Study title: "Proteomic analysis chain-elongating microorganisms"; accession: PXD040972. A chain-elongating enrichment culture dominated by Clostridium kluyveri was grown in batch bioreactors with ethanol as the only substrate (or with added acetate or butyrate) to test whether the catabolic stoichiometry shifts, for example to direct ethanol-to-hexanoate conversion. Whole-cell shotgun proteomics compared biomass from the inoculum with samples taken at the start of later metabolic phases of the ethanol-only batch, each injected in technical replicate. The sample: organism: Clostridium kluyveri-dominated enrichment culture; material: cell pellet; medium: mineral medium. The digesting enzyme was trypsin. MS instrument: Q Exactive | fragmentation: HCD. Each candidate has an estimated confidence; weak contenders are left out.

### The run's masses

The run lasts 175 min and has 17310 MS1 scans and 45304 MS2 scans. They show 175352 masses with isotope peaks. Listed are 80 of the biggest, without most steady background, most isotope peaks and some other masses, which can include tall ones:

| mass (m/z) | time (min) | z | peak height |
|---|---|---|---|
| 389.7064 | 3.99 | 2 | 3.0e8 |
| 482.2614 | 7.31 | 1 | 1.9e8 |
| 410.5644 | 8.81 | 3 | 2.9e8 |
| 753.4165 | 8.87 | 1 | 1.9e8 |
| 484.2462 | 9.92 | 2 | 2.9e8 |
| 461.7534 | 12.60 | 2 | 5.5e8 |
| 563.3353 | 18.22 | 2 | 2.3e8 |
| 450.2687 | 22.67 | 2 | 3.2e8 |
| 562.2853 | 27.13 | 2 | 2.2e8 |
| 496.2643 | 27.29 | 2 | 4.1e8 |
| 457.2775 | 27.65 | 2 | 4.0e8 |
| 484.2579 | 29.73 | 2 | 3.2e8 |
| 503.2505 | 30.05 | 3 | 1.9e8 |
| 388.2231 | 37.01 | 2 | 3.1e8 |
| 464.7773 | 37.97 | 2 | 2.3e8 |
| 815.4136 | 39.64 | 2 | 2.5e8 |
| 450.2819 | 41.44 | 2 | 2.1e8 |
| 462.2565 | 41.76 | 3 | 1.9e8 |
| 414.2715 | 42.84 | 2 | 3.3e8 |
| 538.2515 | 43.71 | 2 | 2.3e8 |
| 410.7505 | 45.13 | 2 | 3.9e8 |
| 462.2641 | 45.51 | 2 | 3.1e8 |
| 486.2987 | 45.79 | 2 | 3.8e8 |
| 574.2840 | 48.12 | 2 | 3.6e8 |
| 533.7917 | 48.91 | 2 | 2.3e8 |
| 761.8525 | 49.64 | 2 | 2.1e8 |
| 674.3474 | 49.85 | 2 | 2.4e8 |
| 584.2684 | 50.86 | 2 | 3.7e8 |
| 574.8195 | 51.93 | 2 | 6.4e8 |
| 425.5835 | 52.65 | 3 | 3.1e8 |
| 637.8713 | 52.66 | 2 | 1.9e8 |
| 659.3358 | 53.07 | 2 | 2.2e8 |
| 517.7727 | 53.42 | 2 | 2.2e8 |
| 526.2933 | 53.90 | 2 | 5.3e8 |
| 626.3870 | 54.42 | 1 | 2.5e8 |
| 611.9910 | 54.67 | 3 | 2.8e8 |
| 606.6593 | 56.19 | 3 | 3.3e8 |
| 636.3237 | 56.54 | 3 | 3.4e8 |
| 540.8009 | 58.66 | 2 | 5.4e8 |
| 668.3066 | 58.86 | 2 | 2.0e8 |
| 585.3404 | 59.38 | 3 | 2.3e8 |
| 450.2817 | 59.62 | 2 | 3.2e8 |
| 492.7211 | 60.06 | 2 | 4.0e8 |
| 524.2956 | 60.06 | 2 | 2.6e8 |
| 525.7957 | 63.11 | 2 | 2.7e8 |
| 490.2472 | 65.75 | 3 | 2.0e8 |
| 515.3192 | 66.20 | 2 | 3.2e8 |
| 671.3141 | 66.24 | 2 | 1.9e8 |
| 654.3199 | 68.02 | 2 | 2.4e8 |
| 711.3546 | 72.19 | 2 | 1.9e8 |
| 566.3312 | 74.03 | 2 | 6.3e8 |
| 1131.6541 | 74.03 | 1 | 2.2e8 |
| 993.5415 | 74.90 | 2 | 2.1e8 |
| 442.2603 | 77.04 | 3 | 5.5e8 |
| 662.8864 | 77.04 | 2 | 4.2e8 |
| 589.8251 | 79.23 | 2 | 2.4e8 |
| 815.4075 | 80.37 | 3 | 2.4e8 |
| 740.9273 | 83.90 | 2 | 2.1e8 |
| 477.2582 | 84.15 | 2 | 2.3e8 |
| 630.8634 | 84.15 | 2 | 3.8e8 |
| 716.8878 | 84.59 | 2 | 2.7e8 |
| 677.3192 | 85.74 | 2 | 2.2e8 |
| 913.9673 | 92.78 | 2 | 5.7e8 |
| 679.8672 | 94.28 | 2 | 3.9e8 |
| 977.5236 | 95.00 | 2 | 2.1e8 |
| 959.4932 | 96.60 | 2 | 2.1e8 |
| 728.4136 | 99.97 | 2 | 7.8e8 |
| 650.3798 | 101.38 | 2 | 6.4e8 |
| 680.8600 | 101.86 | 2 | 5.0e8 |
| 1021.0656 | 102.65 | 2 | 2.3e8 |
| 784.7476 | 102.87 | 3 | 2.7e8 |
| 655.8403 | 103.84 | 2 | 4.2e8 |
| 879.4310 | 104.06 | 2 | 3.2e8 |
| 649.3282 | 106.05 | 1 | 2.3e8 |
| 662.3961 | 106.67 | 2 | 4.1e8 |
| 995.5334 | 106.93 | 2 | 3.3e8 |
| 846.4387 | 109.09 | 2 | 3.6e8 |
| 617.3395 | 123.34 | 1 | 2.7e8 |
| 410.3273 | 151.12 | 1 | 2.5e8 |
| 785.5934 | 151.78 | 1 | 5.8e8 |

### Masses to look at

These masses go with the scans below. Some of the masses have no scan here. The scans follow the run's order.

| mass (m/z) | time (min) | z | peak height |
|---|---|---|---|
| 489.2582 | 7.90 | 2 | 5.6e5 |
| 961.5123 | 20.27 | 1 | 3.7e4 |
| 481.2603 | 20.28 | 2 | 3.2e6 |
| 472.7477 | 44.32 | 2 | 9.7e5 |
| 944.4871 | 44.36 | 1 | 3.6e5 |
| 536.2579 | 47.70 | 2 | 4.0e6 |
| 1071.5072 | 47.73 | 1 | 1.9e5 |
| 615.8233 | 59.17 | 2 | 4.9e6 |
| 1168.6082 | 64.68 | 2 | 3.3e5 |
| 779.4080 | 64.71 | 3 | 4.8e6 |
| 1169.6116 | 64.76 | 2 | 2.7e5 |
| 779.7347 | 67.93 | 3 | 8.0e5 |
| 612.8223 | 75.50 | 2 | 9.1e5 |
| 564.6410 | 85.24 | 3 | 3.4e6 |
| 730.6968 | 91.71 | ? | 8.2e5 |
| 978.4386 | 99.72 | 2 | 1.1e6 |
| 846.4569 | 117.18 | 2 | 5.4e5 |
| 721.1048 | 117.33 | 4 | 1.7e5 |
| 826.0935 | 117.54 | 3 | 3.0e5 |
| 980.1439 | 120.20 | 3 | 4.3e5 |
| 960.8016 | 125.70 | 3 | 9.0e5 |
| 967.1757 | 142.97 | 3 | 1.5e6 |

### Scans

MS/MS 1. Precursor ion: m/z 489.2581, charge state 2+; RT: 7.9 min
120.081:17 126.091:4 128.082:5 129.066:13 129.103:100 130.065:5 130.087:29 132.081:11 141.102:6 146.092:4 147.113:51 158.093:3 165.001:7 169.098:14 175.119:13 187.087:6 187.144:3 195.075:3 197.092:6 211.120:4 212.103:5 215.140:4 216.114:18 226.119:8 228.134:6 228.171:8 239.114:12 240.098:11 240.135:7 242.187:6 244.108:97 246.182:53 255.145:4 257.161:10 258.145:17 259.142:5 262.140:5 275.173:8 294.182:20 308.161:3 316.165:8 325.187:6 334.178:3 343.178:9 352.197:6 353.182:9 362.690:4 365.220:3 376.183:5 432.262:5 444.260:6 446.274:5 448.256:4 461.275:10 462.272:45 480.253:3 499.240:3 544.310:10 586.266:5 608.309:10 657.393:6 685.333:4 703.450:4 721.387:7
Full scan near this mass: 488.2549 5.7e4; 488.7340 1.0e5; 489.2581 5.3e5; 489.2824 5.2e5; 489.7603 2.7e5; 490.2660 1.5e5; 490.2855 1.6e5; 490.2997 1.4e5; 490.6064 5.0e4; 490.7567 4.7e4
Proposed sequence: QQIM[+15.9949]SVQK
Certainty: high, 99%
Labelled peaks: 147.113 [y1]; 275.173 [y2]; 461.275 [y4]; 608.309 [y5]; 721.387 [y6]; 129.103 [y1-H2O]; 130.087 [y1-NH3]; 257.161 [y2-H2O]; 258.145 [y2-NH3]; 544.310 [y5-CH4SO]; 657.393 [y6-CH4SO]; 239.114 [b2-H2O]; 240.098 [b2-NH3]; 352.197 [b3-H2O]; 353.182 [b3-NH3]; 499.240 [b4-H2O]; 586.266 [b5-H2O]; 685.333 [b6-H2O]; 480.253 [parent-H2O++]

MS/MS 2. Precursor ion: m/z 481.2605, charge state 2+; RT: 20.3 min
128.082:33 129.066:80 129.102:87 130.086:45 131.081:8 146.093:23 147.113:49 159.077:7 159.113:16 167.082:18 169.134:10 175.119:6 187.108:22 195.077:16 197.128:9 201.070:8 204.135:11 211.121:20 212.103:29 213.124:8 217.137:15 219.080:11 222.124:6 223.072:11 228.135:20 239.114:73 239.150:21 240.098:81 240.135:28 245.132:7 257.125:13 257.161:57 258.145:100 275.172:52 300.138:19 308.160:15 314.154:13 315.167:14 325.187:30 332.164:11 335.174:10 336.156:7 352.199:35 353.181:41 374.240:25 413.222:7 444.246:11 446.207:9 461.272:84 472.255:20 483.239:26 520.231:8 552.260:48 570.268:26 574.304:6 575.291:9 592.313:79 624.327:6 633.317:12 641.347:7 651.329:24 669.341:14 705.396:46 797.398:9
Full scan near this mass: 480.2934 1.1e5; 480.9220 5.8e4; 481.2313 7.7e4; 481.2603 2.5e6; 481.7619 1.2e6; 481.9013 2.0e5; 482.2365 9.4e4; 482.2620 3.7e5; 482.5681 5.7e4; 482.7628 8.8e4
Against scan 1, this peptide measures about 16.00 Da lighter. The peaks in common include scan 1's y1, y2 and y4. Shifted by that mass: scan 1's y5 to 592.313, y6 to 705.396.
Proposed sequence: QQIMSVQK
Certainty: high, 99%
Labelled peaks: 147.113 [y1]; 275.172 [y2]; 374.240 [y3]; 461.272 [y4]; 592.313 [y5]; 705.396 [y6]; 257.125 [b2]; 129.102 [y1-H2O]; 130.086 [y1-NH3]; 257.161 [y2-H2O]; 258.145 [y2-NH3]; 444.246 [y4-NH3]; 574.304 [y5-H2O]; 575.291 [y5-NH3]; 239.114 [b2-H2O]; 240.098 [b2-NH3]; 352.199 [b3-H2O]; 353.181 [b3-NH3]; 483.239 [b4-H2O]; 570.268 [b5-H2O]; 669.341 [b6-H2O]; 797.398 [b7-H2O]; 472.255 [parent-H2O++]; 159.113 [internal SV-CO]; 187.108 [internal SV]; 201.070 [internal MS-H2O]; 217.137 [internal IM-CO]; 219.080 [internal MS]; 228.135 [internal VQ]; 245.132 [internal IM]; 314.154 [internal IMS-H2O]; 315.167 [internal SVQ]; 332.164 [internal IMS]; 446.207 [internal MSVQ]

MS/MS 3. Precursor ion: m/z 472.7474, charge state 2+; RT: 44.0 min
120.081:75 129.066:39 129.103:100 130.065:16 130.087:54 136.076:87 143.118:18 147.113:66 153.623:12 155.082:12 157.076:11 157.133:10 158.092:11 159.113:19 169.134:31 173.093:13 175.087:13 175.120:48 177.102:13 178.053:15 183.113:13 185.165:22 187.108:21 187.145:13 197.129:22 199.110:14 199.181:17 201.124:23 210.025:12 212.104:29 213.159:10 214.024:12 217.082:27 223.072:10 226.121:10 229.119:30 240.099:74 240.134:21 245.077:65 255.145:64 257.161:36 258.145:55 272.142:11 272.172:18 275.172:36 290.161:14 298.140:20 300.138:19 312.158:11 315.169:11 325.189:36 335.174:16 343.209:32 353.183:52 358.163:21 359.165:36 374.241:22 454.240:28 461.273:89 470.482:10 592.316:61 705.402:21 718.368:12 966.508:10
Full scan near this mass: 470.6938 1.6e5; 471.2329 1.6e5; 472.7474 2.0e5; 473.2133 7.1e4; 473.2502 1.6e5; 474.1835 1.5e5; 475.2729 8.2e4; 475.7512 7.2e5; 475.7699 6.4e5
Relative to scan 2, the neutral mass is about 17.03 Da lighter. Shared peaks include that scan's y1, y2, y3, y4, y5 and y6. Shifted by that mass: that scan's b2 to 240.099.
Proposed sequence: [-17.0265]-QQIMSVQK
Certainty: high, 99%
Labelled peaks: 147.113 [y1]; 275.172 [y2]; 374.241 [y3]; 461.273 [y4]; 592.316 [y5]; 705.402 [y6]; 240.099 [b2]; 353.183 [b3]; 129.103 [y1-H2O]; 130.087 [y1-NH3]; 257.161 [y2-H2O]; 258.145 [y2-NH3]; 223.072 [b2-NH3]; 335.174 [b3-H2O]; 212.104 [a2]; 325.189 [a3]; 315.169 [internal SVQ]

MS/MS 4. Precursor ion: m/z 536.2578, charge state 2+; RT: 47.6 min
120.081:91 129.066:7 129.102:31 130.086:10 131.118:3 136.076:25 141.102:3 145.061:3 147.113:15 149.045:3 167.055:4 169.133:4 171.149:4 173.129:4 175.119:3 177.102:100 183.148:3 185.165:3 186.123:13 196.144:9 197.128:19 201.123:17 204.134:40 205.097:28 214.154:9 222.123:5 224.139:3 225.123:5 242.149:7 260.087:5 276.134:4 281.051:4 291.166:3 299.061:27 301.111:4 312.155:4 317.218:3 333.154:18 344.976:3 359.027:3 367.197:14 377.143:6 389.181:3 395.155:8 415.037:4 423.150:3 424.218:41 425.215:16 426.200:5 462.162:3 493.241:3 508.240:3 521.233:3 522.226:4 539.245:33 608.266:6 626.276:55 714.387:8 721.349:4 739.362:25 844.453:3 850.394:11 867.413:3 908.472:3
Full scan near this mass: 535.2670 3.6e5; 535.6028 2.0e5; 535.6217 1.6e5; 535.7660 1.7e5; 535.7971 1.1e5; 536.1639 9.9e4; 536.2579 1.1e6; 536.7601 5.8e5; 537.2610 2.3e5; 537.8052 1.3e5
Proposed sequence: GFQISN[+0.9840]GYGK
Certainty: high, 99%
Labelled peaks: 147.113 [y1]; 204.134 [y2]; 367.197 [y3]; 424.218 [y4]; 539.245 [y5]; 626.276 [y6]; 739.362 [y7]; 867.413 [y8]; 205.097 [b2]; 333.154 [b3]; 129.102 [y1-H2O]; 130.086 [y1-NH3]; 186.123 [y2-H2O]; 608.266 [y6-H2O]; 721.349 [y7-H2O]; 850.394 [y8-NH3]; 177.102 [a2]; 173.129 [internal IS-CO]; 201.123 [internal IS]; 214.154 [internal QI-CO]; 242.149 [internal QI]; 260.087 [internal SN[+0.9840]G]; 276.134 [internal FQ]; 423.150 [internal SN[+0.9840]GY]; 120.081 [imm(F)]; 136.076 [imm(Y)]

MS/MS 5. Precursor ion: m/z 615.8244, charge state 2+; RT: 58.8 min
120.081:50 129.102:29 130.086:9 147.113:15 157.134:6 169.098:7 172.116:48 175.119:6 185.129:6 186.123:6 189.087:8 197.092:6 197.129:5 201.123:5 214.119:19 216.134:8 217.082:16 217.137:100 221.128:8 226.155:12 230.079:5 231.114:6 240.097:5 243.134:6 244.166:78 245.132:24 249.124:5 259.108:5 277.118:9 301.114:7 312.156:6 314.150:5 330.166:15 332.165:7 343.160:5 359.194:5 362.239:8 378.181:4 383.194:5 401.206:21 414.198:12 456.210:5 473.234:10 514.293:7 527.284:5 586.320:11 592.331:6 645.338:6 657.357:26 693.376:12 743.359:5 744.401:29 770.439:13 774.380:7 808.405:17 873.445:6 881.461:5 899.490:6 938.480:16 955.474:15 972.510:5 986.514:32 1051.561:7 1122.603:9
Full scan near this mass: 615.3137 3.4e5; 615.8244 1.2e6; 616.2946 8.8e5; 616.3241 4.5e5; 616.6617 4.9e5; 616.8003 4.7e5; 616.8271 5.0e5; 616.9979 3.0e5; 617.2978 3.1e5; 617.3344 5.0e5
Proposed sequence: MLSEIAINDPK
Certainty: high, 99%
Labelled peaks: 147.113 [y1]; 244.166 [y2]; 359.194 [y3]; 473.234 [y4]; 586.320 [y5]; 657.357 [y6]; 770.439 [y7]; 899.490 [y8]; 986.514 [y9]; 245.132 [b2]; 332.165 [b3]; 129.102 [y1-H2O]; 130.086 [y1-NH3]; 226.155 [y2-H2O]; 456.210 [y4-NH3]; 314.150 [b3-H2O]; 217.137 [a2]; 157.134 [internal IA-CO]; 185.129 [internal IA]; 189.087 [internal SE-CO]; 201.123 [internal LS]; 217.082 [internal SE]; 230.079 [internal ND]; 243.134 [internal EI]; 312.156 [internal LSE-H2O]; 330.166 [internal LSE]; 343.160 [internal IND]; 401.206 [internal SEIA]; 414.198 [internal AIND]

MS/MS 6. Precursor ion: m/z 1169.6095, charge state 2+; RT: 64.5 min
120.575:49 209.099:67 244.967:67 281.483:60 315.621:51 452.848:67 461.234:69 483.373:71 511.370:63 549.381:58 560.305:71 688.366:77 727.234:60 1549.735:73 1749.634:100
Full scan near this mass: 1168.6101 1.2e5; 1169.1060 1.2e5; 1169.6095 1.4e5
Proposed sequence: KLGIVYNTSETNSQIQVENAK selected as M+2
Certainty: low, 50%
Labelled peaks: 461.234 [y4]; 560.305 [y5]; 688.366 [y6]; 511.370 [b5]

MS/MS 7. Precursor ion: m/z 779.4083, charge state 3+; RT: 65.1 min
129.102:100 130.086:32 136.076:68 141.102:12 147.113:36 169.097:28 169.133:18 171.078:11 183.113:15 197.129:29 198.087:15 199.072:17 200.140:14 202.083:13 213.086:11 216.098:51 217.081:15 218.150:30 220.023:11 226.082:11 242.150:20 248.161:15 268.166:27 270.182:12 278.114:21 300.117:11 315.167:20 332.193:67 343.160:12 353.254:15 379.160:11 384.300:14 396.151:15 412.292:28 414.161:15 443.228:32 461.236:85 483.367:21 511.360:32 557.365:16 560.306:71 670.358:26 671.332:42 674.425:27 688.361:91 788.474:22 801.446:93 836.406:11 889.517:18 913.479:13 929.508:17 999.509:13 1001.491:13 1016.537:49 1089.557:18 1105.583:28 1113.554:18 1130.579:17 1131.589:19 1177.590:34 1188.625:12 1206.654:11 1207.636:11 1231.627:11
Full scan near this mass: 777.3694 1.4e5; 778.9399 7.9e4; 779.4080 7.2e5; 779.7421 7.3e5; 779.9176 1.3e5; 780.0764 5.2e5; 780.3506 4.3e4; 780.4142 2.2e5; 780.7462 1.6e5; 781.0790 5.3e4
Proposed sequence: KLGIVYNTSETNSQIQVENAK
Certainty: high, 99%
Labelled peaks: 147.113 [y1]; 218.150 [y2]; 332.193 [y3]; 461.236 [y4]; 560.306 [y5]; 688.361 [y6]; 801.446 [y7]; 929.508 [y8]; 1016.537 [y9]; 1130.579 [y10]; 1231.627 [y11]; 412.292 [b4]; 511.360 [b5]; 674.425 [b6]; 788.474 [b7]; 889.517 [b8]; 1105.583 [b10]; 129.102 [y1-H2O]; 130.086 [y1-NH3]; 200.140 [y2-H2O]; 315.167 [y3-NH3]; 443.228 [y4-H2O]; 670.358 [y6-H2O]; 671.332 [y6-NH3]; 999.509 [y9-NH3]; 1113.554 [y10-NH3]; 141.102 [b3-H2O++]; 1188.625 [b11-H2O]; 384.300 [a4]; 483.367 [a5]; 198.087 [internal NT-H2O]; 199.072 [internal SE-H2O]; 202.083 [internal NS]; 216.098 [internal NT]; 217.081 [internal SE]; 242.150 [internal QI]; 270.182 [internal GIV]; 278.114 [internal YN]; 343.160 [internal VEN]; 379.160 [internal YNT]; 136.076 [imm(Y)]; 1131.589 [y10 isotope]

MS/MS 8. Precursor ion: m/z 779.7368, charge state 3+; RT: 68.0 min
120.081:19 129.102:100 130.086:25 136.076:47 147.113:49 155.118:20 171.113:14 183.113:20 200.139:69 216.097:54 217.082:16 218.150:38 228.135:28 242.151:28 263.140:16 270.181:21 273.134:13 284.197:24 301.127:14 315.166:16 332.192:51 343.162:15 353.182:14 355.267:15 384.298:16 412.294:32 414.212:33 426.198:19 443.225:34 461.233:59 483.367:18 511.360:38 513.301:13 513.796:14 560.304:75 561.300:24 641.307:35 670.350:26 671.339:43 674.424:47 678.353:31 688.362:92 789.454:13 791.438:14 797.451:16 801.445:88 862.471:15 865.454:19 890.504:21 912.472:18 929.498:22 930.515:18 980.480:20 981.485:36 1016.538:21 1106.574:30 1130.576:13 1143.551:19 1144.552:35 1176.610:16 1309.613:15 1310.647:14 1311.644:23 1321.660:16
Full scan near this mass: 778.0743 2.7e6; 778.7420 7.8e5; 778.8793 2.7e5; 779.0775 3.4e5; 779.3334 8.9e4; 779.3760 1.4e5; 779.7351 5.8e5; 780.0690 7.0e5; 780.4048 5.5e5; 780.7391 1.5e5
Compared with scan 7, the neutral mass is about 0.99 Da heavier. Shared peaks include scan 7's y3, y4, y5, y6, y7, y8, y9 and y10. Moved by the same mass: scan 7's b7 to 789.454, b8 to 890.504, b10 to 1106.574.
Proposed sequence: KLGIVYN[+0.9840]TSETNSQIQVENAK
Certainty: high, 99%
Labelled peaks: 147.113 [y1]; 218.150 [y2]; 332.192 [y3]; 461.233 [y4]; 560.304 [y5]; 688.362 [y6]; 801.445 [y7]; 929.498 [y8]; 1016.538 [y9]; 1130.576 [y10]; 412.294 [b4]; 511.360 [b5]; 674.424 [b6]; 789.454 [b7]; 890.504 [b8]; 1106.574 [b10]; 1321.660 [b12]; 129.102 [y1-H2O]; 130.086 [y1-NH3]; 200.139 [y2-H2O]; 315.166 [y3-NH3]; 443.225 [y4-H2O]; 670.350 [y6-H2O]; 671.339 [y6-NH3]; 912.472 [y8-NH3]; 384.298 [a4]; 483.367 [a5]; 171.113 [internal LG]; 216.097 [internal TN]; 217.082 [internal N[+0.9840]T]; 228.135 [internal QV]; 242.151 [internal QI]; 263.140 [internal VY]; 270.181 [internal GIV]; 284.197 [internal LGI]; 343.162 [internal VEN]; 136.076 [imm(Y)]

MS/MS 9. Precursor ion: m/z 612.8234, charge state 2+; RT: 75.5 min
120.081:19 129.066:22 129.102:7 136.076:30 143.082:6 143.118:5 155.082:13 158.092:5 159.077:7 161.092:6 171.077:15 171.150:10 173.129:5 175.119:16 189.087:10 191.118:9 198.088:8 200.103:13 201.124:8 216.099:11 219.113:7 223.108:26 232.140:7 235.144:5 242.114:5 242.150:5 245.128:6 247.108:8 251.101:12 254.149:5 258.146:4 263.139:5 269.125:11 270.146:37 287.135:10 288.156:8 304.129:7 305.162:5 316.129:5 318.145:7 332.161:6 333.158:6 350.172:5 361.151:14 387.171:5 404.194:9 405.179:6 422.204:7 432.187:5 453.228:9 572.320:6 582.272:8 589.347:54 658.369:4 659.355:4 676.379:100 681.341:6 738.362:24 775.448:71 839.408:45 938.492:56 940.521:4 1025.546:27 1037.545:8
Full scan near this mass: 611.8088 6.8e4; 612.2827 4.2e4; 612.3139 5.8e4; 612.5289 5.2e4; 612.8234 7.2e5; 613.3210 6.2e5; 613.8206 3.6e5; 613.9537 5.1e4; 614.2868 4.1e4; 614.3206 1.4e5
Proposed sequence: AGASYVSPFLGR
Certainty: high, 99%
Labelled peaks: 175.119 [y1]; 232.140 [y2]; 589.347 [y5]; 676.379 [y6]; 775.448 [y7]; 1025.546 [y9]; 129.066 [b2]; 200.103 [b3]; 287.135 [b4]; 158.092 [y1-NH3]; 572.320 [y5-NH3]; 658.369 [y6-H2O]; 659.355 [y6-NH3]; 269.125 [b4-H2O]; 432.187 [b5-H2O]; 159.077 [internal AS]; 198.088 [internal GAS-H2O]; 216.099 [internal GAS]; 223.108 [internal SY-CO]; 235.144 [internal YV-CO]; 245.128 [internal PF]; 251.101 [internal SY]; 263.139 [internal YV]; 332.161 [internal SPF]; 350.172 [internal SYV]; 120.081 [imm(F)]; 136.076 [imm(Y)]

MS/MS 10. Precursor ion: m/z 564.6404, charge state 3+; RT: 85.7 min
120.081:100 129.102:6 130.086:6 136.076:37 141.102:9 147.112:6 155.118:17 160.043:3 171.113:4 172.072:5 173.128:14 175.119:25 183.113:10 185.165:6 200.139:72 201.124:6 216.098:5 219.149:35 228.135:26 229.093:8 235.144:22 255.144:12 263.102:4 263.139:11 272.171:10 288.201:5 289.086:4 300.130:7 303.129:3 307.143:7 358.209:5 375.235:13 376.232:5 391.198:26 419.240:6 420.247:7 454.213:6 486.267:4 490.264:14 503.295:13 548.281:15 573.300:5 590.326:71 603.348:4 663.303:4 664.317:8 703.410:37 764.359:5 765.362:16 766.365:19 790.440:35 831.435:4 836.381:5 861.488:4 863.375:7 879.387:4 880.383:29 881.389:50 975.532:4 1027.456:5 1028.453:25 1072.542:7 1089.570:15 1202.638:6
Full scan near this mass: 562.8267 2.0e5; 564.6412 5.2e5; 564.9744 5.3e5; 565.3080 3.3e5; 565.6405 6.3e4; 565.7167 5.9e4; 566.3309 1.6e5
Proposed sequence: NIYVIGGNASISQSIR
Certainty: high, 99%
Labelled peaks: 175.119 [y1]; 288.201 [y2]; 375.235 [y3]; 503.295 [y4]; 590.326 [y5]; 703.410 [y6]; 790.440 [y7]; 861.488 [y8]; 975.532 [y9]; 1089.570 [y11]; 1202.638 [y12]; 228.135 [b2]; 391.198 [b3]; 490.264 [b4]; 603.348 [b5]; 831.435 [b8]; 358.209 [y3-NH3]; 486.267 [y4-NH3]; 573.300 [y5-NH3]; 1072.542 [y11-NH3]; 200.139 [a2]; 171.113 [internal IG]; 172.072 [internal GN]; 173.128 [internal SI-CO]; 183.113 [internal SI-H2O]; 201.124 [internal SI]; 216.098 [internal SQ]; 229.093 [internal GGN]; 235.144 [internal YV-CO]; 263.139 [internal YV]; 300.130 [internal GGNA]; 303.129 [internal SQS]; 136.076 [imm(Y)]

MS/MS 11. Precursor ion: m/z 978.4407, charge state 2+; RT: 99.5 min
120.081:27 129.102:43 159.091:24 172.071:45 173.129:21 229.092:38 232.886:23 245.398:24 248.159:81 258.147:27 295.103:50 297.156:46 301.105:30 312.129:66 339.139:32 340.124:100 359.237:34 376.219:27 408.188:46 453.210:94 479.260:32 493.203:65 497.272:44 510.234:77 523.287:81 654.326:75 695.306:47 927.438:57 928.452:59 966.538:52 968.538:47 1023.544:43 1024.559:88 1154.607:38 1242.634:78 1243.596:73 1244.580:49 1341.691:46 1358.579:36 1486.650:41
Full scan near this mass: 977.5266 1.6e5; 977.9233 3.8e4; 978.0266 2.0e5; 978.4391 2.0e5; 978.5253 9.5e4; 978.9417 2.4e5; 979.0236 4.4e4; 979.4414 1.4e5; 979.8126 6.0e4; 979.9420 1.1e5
Proposed sequence: QGGNLGAN[+0.9840]GC[+57.0215]VSWMFQTK
Certainty: fairly high, 90%
Labelled peaks: 248.159 [y2]; 376.219 [y3]; 523.287 [y4]; 654.326 [y5]; 927.438 [y7]; 1358.579 [y11]; 1486.650 [y13]; 129.102 [y1-H2O]; 339.139 [b4-H2O]; 340.124 [b4-NH3]; 453.210 [b5-NH3]; 510.234 [b6-NH3]; 695.306 [b8-H2O]; 229.092 [internal GGN]; 120.081 [imm(F)]; 159.091 [imm(W)]

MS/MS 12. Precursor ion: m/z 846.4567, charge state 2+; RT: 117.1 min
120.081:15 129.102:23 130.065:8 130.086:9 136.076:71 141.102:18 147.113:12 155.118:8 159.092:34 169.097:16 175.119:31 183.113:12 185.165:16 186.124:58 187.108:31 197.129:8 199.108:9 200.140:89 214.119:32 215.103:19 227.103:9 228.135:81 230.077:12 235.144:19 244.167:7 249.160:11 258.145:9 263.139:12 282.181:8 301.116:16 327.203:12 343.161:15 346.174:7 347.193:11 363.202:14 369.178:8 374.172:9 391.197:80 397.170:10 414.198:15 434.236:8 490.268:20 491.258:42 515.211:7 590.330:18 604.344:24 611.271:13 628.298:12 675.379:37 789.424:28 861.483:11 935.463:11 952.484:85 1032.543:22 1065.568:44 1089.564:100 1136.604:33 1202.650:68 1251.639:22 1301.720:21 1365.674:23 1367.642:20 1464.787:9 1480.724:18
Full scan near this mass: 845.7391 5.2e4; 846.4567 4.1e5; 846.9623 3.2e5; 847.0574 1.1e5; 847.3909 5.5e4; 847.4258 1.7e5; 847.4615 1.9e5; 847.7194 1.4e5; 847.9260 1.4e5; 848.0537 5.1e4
Same neutral mass as scan 10, at another charge, but 31 min later. The peaks in common include scan 10's b2, b3, b4, y1, y5, y8, y11 and y12.
Proposed sequence: NIYVIGGNASISQSIR
Certainty: high, 99%
Labelled peaks: 175.119 [y1]; 590.330 [y5]; 861.483 [y8]; 1032.543 [y10]; 1089.564 [y11]; 1202.650 [y12]; 1301.720 [y13]; 1464.787 [y14]; 228.135 [b2]; 391.197 [b3]; 490.268 [b4]; 374.172 [b3-NH3]; 200.140 [a2]; 363.202 [a3]; 235.144 [internal YV-CO]; 263.139 [internal YV]; 327.203 [internal VIGG]; 136.076 [imm(Y)]

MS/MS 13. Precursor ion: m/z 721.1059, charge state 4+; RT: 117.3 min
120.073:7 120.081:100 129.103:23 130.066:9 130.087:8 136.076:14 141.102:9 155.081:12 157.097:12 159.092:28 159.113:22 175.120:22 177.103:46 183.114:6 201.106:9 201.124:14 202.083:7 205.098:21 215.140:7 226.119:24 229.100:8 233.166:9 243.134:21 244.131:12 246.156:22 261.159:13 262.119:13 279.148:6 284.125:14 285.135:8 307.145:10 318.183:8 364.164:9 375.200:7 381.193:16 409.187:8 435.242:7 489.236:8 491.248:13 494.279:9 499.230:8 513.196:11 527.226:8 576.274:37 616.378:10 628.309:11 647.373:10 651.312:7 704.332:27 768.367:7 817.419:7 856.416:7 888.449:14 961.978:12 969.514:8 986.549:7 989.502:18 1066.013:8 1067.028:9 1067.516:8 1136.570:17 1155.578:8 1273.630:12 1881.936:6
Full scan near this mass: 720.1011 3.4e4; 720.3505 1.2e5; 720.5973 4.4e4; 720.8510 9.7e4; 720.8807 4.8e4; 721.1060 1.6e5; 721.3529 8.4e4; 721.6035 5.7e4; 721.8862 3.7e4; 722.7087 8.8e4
Proposed sequence: GFGFIEVPGENDVFVHFTAIQSNEAR selected as M+1
Certainty: high, 99%
Labelled peaks: 175.120 [y1]; 246.156 [y2]; 375.200 [y3]; 576.274 [y5]; 704.332 [y6]; 817.419 [y7]; 888.449 [y8]; 989.502 [y9]; 1136.570 [y10]; 1273.630 [y11]; 1066.013 [y19++]; 205.098 [b2]; 262.119 [b3]; 409.187 [b4]; 651.312 [b6]; 628.309 [y11-H2O++]; 177.103 [a2]; 381.193 [a4]; 155.081 [internal PG]; 202.083 [internal SN]; 215.140 [internal IE-CO]; 233.166 [internal FI-CO]; 243.134 [internal IE]; 261.159 [internal FI]; 284.125 [internal PGE]; 285.135 [internal HF]; 318.183 [internal GFI]; 513.196 [internal PGEND]; 120.081 [imm(F)]

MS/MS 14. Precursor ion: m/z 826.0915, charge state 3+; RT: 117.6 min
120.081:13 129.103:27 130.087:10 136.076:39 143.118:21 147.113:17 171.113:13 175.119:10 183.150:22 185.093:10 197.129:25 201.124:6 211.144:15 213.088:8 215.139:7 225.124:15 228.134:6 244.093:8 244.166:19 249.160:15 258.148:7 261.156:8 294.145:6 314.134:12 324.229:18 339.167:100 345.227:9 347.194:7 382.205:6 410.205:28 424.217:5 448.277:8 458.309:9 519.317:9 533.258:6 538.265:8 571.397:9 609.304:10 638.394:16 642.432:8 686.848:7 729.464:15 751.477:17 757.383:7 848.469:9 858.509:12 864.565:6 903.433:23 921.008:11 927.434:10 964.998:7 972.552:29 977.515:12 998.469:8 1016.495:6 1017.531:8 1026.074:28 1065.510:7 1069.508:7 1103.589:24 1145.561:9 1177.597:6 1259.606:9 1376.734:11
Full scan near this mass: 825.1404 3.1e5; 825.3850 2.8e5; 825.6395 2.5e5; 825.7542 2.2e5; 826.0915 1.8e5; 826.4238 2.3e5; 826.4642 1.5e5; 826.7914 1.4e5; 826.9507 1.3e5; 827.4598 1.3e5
Proposed sequence: RTPGFTGADLENLMNESALLAVR selected as M+1
Certainty: high, 99%
Labelled peaks: 175.119 [y1]; 345.227 [y3]; 458.309 [y4]; 571.397 [y5]; 642.432 [y6]; 729.464 [y7]; 858.509 [y8]; 972.552 [y9]; 1103.589 [y10]; 903.433 [b9]; 1145.561 [b11]; 1259.606 [b12]; 686.848 [b13++]; 244.093 [internal GAD]; 120.081 [imm(F)]

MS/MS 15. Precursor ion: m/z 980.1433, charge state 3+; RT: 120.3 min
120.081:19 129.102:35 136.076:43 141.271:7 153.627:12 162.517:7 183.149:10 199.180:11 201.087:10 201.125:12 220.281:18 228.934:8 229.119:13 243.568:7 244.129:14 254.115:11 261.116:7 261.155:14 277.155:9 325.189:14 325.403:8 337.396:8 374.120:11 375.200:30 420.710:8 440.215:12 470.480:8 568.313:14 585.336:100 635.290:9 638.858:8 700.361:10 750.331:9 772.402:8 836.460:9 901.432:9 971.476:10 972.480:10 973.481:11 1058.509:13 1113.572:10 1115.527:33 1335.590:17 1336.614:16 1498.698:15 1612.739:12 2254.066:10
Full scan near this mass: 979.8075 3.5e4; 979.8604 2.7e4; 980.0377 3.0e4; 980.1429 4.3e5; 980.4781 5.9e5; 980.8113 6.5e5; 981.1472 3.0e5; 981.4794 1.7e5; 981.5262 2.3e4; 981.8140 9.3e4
Proposed sequence: VKDYDLDEEVEYLIVGSAEADPINNK
Certainty: fairly high, 90%
Labelled peaks: 261.155 [y2]; 375.200 [y3]; 585.336 [y5]; 700.361 [y6]; 971.476 [y9]; 1058.509 [y10]; 1115.527 [y11]; 1335.590 [b11]; 129.102 [y1-H2O]; 244.129 [y2-NH3]; 568.313 [y5-NH3]; 972.480 [y18-NH3++]; 325.189 [b3-H2O]; 201.087 [internal AE]; 201.125 [internal DL-CO]; 229.119 [internal DL]; 277.155 [internal YL]; 374.120 [internal DEE]; 440.215 [internal DPIN]; 136.076 [imm(Y)]

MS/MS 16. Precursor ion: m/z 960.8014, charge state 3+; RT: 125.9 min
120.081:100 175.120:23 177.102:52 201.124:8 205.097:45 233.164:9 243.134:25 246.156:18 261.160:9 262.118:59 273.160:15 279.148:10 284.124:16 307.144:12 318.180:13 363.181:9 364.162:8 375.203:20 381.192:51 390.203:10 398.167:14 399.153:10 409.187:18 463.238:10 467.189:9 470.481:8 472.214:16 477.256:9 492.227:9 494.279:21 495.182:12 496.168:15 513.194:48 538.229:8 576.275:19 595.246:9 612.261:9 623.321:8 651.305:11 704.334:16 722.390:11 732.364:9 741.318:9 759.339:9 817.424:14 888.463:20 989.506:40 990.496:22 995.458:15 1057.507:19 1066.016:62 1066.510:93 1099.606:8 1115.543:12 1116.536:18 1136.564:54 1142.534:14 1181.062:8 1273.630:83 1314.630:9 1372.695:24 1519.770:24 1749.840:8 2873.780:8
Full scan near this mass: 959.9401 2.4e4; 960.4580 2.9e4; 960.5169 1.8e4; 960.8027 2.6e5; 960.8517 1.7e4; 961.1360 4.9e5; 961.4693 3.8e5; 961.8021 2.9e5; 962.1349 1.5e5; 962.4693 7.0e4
Proposed sequence: GFGFIEVPGENDVFVHFTAIQSNEAR
Certainty: high, 99%
Labelled peaks: 175.120 [y1]; 246.156 [y2]; 375.203 [y3]; 576.275 [y5]; 704.334 [y6]; 817.424 [y7]; 888.463 [y8]; 989.506 [y9]; 1136.564 [y10]; 1273.630 [y11]; 1372.695 [y12]; 1519.770 [y13]; 1066.016 [y19++]; 1115.543 [y20++]; 205.097 [b2]; 262.118 [b3]; 409.187 [b4]; 651.305 [b6]; 472.214 [y4-NH3]; 1057.507 [y19-NH3++]; 732.364 [b7-H2O]; 177.102 [a2]; 381.192 [a4]; 623.321 [a6]; 233.164 [internal FI-CO]; 243.134 [internal IE]; 261.160 [internal FI]; 284.124 [internal PGE]; 318.180 [internal GFI]; 390.203 [internal FIE]; 398.167 [internal PGEN]; 513.194 [internal PGEND]; 612.261 [internal PGENDV]; 120.081 [imm(F)]; 1066.510 [y19++ isotope]

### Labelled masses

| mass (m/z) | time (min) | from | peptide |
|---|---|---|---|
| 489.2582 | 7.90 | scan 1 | QQIM[+15.9949]SVQK |
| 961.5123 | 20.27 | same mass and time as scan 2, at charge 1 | QQIMSVQK |
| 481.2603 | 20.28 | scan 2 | QQIMSVQK |
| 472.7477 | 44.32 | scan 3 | [-17.0265]-QQIMSVQK |
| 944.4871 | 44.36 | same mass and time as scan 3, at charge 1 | [-17.0265]-QQIMSVQK |
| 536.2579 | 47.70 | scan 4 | GFQISN[+0.9840]GYGK |
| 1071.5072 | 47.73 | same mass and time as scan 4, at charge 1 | GFQISN[+0.9840]GYGK |
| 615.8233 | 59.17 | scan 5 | MLSEIAINDPK |
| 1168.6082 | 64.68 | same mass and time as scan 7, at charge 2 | KLGIVYNTSETNSQIQVENAK |
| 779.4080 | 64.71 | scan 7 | KLGIVYNTSETNSQIQVENAK |
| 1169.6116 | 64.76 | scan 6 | KLGIVYNTSETNSQIQVENAK selected as M+2 (uncertain) |
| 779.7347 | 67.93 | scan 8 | KLGIVYN[+0.9840]TSETNSQIQVENAK |
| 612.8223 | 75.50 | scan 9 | AGASYVSPFLGR |
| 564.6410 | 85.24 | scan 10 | NIYVIGGNASISQSIR |
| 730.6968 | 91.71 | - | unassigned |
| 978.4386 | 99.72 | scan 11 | QGGNLGAN[+0.9840]GC[+57.0215]VSWMFQTK |
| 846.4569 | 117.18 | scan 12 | NIYVIGGNASISQSIR |
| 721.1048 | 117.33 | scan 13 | GFGFIEVPGENDVFVHFTAIQSNEAR selected as M+1 |
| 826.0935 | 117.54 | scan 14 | RTPGFTGADLENLMNESALLAVR selected as M+1 |
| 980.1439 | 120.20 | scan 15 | VKDYDLDEEVEYLIVGSAEADPINNK |
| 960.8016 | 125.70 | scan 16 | GFGFIEVPGENDVFVHFTAIQSNEAR |
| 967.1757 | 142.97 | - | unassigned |